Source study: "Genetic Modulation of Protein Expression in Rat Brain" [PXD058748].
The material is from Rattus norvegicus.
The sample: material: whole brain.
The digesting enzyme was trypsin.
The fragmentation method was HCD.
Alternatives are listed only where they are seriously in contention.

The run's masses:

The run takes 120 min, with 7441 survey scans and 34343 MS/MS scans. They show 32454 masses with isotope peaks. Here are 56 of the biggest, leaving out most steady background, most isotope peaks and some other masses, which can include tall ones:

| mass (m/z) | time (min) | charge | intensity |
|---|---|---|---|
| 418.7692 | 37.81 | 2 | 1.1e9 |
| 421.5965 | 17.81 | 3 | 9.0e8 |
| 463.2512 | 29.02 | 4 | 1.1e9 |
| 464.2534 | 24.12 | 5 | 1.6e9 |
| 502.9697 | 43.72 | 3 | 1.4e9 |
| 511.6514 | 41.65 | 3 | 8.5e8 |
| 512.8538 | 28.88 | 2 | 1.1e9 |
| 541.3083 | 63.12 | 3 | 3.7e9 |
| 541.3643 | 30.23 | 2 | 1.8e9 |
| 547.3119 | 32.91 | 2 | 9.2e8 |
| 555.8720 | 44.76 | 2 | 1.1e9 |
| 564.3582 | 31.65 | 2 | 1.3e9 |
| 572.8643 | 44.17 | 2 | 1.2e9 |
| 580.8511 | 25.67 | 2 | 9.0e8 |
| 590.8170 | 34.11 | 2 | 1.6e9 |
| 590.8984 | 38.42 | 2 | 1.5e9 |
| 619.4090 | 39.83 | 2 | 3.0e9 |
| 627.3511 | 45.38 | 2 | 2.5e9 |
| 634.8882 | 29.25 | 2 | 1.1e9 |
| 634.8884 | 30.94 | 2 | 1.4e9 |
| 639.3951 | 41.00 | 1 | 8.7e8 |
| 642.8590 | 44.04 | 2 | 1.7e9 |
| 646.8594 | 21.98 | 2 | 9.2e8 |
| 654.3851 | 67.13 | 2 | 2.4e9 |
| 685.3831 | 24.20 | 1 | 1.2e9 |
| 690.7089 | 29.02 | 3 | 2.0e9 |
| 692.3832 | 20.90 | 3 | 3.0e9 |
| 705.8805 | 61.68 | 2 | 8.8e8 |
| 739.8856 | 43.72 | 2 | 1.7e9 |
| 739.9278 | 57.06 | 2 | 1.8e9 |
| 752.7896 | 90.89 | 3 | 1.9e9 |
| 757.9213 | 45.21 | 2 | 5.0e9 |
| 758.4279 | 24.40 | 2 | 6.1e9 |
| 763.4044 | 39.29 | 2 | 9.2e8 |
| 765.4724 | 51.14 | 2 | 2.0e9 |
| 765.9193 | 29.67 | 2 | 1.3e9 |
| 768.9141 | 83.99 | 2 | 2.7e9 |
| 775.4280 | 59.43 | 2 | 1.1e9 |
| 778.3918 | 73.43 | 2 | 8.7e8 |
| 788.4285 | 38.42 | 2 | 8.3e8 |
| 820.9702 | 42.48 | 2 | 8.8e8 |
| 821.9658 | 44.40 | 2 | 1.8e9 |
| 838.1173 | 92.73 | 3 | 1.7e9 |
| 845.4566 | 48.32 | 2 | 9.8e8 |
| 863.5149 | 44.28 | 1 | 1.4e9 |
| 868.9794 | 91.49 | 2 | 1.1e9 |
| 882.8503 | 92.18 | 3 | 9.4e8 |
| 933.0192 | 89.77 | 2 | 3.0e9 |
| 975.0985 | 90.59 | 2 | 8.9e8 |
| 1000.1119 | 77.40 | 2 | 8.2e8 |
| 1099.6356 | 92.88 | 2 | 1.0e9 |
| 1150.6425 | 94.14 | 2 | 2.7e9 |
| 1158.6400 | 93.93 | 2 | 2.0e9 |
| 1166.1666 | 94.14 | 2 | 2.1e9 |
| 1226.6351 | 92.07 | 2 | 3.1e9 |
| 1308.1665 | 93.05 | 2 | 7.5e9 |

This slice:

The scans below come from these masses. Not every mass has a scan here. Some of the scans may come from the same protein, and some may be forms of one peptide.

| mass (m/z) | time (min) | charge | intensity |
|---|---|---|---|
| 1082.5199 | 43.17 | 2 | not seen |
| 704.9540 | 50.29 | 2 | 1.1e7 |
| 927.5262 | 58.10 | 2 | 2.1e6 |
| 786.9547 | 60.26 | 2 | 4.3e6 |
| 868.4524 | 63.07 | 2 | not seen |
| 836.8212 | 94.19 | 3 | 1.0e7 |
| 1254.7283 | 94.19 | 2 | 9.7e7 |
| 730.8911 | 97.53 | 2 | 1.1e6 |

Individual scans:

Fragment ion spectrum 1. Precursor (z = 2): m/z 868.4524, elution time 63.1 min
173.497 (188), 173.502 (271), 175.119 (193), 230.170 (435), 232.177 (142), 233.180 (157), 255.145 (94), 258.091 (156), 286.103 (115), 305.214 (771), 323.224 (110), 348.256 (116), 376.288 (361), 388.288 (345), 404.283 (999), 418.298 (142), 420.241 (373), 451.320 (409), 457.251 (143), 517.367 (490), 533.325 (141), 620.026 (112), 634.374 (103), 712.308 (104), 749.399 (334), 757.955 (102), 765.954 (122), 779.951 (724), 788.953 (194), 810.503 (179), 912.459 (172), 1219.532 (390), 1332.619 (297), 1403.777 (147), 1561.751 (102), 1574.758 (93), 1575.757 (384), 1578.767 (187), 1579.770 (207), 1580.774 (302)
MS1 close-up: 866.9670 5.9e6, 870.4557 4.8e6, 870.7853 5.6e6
Peptide: (+304.21)-VLPC(+57.02)LHTFC(+57.02)ER
How sure: high, 90%
Next best: none close
Protein: Tripartite motif-containing protein 2 (Trim2, D3ZQG6) (or a close relative)
Fragment assignments: {"175.12": "y1", "712.31": "y5", "1219.53": "y9", "1332.62": "y10", "404.28": "b1", "517.37": "b2", "376.29": "a1", "305.21": "cleaved tag"}

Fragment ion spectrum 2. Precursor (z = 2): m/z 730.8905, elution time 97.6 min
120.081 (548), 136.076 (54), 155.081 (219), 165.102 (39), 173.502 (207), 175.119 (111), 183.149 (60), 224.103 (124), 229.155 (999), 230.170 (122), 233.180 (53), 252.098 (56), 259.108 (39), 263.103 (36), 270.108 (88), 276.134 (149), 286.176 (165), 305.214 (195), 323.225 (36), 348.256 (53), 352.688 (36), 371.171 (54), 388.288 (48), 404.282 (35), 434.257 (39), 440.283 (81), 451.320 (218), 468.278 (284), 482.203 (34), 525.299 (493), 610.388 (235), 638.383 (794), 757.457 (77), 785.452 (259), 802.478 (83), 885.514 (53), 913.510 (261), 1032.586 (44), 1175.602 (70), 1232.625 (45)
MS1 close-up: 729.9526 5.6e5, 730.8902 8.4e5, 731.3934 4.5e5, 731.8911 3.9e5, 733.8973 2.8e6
Peptide: (+304.21)-YGIFQFDGPL
How sure: very high, 99%
Next best: none close
Protein: Damage-control phosphatase ARMT1 (Armt1, Q6AYT5)
Fragment assignments: {"229.16": "y2", "286.18": "y3", "468.28": "b1", "525.30": "b2", "638.38": "b3", "785.45": "b4", "913.51": "b5", "1175.60": "b7", "1232.63": "b8", "440.28": "a1", "610.39": "a3", "757.46": "a4", "885.51": "a5", "155.08": "internal-GP", "263.10": "internal-FD", "270.11": "internal-DGP", "276.13": "internal-FQ", "120.08": "imm(F)", "136.08": "imm(Y)", "305.21": "cleaved tag"}

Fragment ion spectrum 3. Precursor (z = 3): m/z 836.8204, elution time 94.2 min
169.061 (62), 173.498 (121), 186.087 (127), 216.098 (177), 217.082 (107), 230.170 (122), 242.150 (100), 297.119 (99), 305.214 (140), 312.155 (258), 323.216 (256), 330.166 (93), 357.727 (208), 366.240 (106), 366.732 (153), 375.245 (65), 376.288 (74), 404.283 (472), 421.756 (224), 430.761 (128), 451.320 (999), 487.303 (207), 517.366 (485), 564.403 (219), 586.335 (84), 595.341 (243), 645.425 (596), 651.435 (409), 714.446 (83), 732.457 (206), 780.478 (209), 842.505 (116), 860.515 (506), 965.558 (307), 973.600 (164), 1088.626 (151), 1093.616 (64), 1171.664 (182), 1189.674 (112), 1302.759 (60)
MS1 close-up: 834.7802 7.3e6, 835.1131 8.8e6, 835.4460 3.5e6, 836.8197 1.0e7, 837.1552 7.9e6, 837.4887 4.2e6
Peptide: (+304.21)-VLQSQLDTLLQGQESIK(+304.21)
How sure: very high, 99%
Next best: none close
Protein: Tripartite motif-containing protein 2 (Trim2, D3ZQG6)
Fragment assignments: {"451.32": "y1", "564.40": "y2", "651.44": "y3", "780.48": "y4", "965.56": "y6", "1093.62": "y7", "404.28": "b1", "517.37": "b2", "645.43": "b3", "732.46": "b4", "860.52": "b5", "973.60": "b6", "1088.63": "b7", "1189.67": "b8", "1302.76": "b9", "595.34": "y8-NH3++", "714.45": "b4-H2O", "842.51": "b5-H2O", "1171.66": "b8-H2O", "376.29": "a1", "186.09": "internal-QG", "216.10": "internal-QS", "217.08": "internal-DT", "242.15": "internal-LQ", "312.16": "internal-LDT-H2O", "330.17": "internal-LDT", "305.21": "cleaved tag"}

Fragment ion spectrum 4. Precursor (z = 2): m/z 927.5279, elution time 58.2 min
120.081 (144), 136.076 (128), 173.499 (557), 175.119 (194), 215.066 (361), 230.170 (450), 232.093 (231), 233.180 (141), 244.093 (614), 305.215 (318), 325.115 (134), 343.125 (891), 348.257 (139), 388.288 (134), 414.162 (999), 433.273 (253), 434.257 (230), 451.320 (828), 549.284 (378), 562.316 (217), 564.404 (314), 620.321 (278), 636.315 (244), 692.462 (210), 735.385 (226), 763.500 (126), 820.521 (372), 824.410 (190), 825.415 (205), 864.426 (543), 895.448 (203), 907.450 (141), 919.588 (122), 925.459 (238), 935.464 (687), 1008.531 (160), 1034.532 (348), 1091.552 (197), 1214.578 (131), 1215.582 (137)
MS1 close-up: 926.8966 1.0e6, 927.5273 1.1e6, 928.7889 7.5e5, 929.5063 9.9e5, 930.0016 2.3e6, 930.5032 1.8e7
Peptide: (+304.21)-EDSVEAVGAQLK(+304.21)
How sure: very high, 99%
Next best: none close
Protein: Phosphatidylinositol 3-kinase regulatory subunit beta (Pik3r2, Q63788)
Fragment assignments: {"451.32": "y1", "564.40": "y2", "692.46": "y3", "763.50": "y4", "820.52": "y5", "919.59": "y6", "434.26": "b1", "549.28": "b2", "636.32": "b3", "735.39": "b4", "864.43": "b5", "935.46": "b6", "1034.53": "b7", "1091.55": "b8", "305.22": "cleaved tag"}

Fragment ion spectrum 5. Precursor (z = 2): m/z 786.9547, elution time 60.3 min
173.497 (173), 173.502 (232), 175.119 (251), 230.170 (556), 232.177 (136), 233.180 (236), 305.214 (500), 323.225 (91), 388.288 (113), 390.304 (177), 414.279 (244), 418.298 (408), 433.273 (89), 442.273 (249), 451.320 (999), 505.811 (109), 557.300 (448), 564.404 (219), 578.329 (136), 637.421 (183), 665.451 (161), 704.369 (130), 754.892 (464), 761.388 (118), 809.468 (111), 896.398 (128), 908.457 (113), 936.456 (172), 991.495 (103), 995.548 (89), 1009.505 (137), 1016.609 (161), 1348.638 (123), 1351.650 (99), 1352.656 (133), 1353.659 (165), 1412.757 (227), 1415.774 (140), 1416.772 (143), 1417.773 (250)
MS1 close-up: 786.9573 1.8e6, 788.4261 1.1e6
Peptide: (+304.21)-HDFGFTIK(+304.21)
How sure: very high, 99%
Next best: none close
Protein: LIM domain 7 (Lmo7, A0ABK0LP56)
Fragment assignments: {"451.32": "y1", "564.40": "y2", "665.45": "y3", "1016.61": "y6", "442.27": "b1", "557.30": "b2", "704.37": "b3", "761.39": "b4", "908.46": "b5", "1009.51": "b6", "991.50": "b6-H2O", "414.28": "a1", "305.21": "cleaved tag"}

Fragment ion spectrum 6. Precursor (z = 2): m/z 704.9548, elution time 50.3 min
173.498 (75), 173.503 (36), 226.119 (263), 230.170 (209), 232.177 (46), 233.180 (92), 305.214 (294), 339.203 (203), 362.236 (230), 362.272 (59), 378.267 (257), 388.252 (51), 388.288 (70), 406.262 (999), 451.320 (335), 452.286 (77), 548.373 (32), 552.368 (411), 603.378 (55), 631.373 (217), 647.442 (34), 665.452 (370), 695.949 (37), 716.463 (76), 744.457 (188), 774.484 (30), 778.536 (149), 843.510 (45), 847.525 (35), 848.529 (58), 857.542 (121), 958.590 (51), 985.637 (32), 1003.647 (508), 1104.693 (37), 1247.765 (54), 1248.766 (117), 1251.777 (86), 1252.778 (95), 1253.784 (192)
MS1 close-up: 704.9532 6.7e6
Peptide: (+304.21)-TPQILTK(+304.21)
How sure: high, 95%
Next best: none close
Protein: Damage-control phosphatase ARMT1 (Armt1, Q6AYT5)
Fragment assignments: {"451.32": "y1", "552.37": "y2", "665.45": "y3", "778.54": "y4", "1003.65": "y6", "406.26": "b1", "631.37": "b3", "744.46": "b4", "857.54": "b5", "958.59": "b6", "647.44": "y3-H2O", "985.64": "y6-H2O", "378.27": "a1", "603.38": "a3", "716.46": "a4", "695.95": "p-H2O++", "226.12": "internal-PQ", "339.20": "internal-PQI", "452.29": "internal-PQIL", "305.21": "cleaved tag"}

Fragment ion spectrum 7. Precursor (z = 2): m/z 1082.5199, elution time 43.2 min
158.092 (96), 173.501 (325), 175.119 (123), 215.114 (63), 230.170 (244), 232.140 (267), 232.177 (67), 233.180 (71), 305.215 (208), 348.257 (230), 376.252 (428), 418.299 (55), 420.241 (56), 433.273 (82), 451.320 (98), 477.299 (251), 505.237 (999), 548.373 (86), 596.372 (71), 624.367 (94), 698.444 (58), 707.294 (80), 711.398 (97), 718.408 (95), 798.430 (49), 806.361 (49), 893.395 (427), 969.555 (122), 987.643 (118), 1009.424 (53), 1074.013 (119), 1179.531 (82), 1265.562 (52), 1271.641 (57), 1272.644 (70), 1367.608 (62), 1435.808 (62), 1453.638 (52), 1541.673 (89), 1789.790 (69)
Peptide: (+304.21)-ATFSSTSGLDSVSDSGEGR
How sure: very high, 99%
Next best: none close
Protein: LIM domain 7 (Lmo7, A0ABK0LP56)
Fragment assignments: {"175.12": "y1", "232.14": "y2", "505.24": "y5", "707.29": "y7", "806.36": "y8", "893.40": "y9", "1265.56": "y13", "1453.64": "y15", "376.25": "b1", "477.30": "b2", "624.37": "b3", "711.40": "b4", "798.43": "b5", "1271.64": "b10", "158.09": "y1-NH3", "215.11": "y2-NH3", "348.26": "a1", "596.37": "a3", "1074.01": "p-NH3++", "305.22": "cleaved tag", "1272.64": "b10 isotope"}

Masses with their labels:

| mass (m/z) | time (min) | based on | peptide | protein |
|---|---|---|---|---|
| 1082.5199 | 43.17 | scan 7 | (+304.21)-ATFSSTSGLDSVSDSGEGR | Lmo7 |
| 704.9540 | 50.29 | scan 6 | (+304.21)-TPQILTK(+304.21) | Armt1 |
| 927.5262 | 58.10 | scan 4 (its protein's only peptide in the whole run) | (+304.21)-EDSVEAVGAQLK(+304.21) | Pik3r2 (rests on one peptide) |
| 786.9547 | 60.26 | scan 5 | (+304.21)-HDFGFTIK(+304.21) | Lmo7 |
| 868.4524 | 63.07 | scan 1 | (+304.21)-VLPC(+57.02)LHTFC(+57.02)ER | Trim2 (or a close relative) |
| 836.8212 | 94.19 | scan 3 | (+304.21)-VLQSQLDTLLQGQESIK(+304.21) | Trim2 |
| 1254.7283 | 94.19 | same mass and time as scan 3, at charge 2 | (+304.21)-VLQSQLDTLLQGQESIK(+304.21) | Trim2 |
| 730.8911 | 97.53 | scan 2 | (+304.21)-YGIFQFDGPL | Armt1 |

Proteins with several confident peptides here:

- Scans 1 and 3: 2 peptides of Tripartite motif-containing protein 2 (Trim2, D3ZQG6). These scans cover residues 35-45 and 236-252 of its 744 residues. 1 of the peptides could also come from a close relative.
- Scans 2 and 6: 2 peptides of Damage-control phosphatase ARMT1 (Armt1, Q6AYT5). These scans cover residues 25-31 and 430-439 of its 439 residues.
- Scans 5 and 7: 2 peptides of LIM domain 7 (Lmo7, A0ABK0LP56). These scans cover residues 1033-1051 and 1080-1087 of its 1729 residues.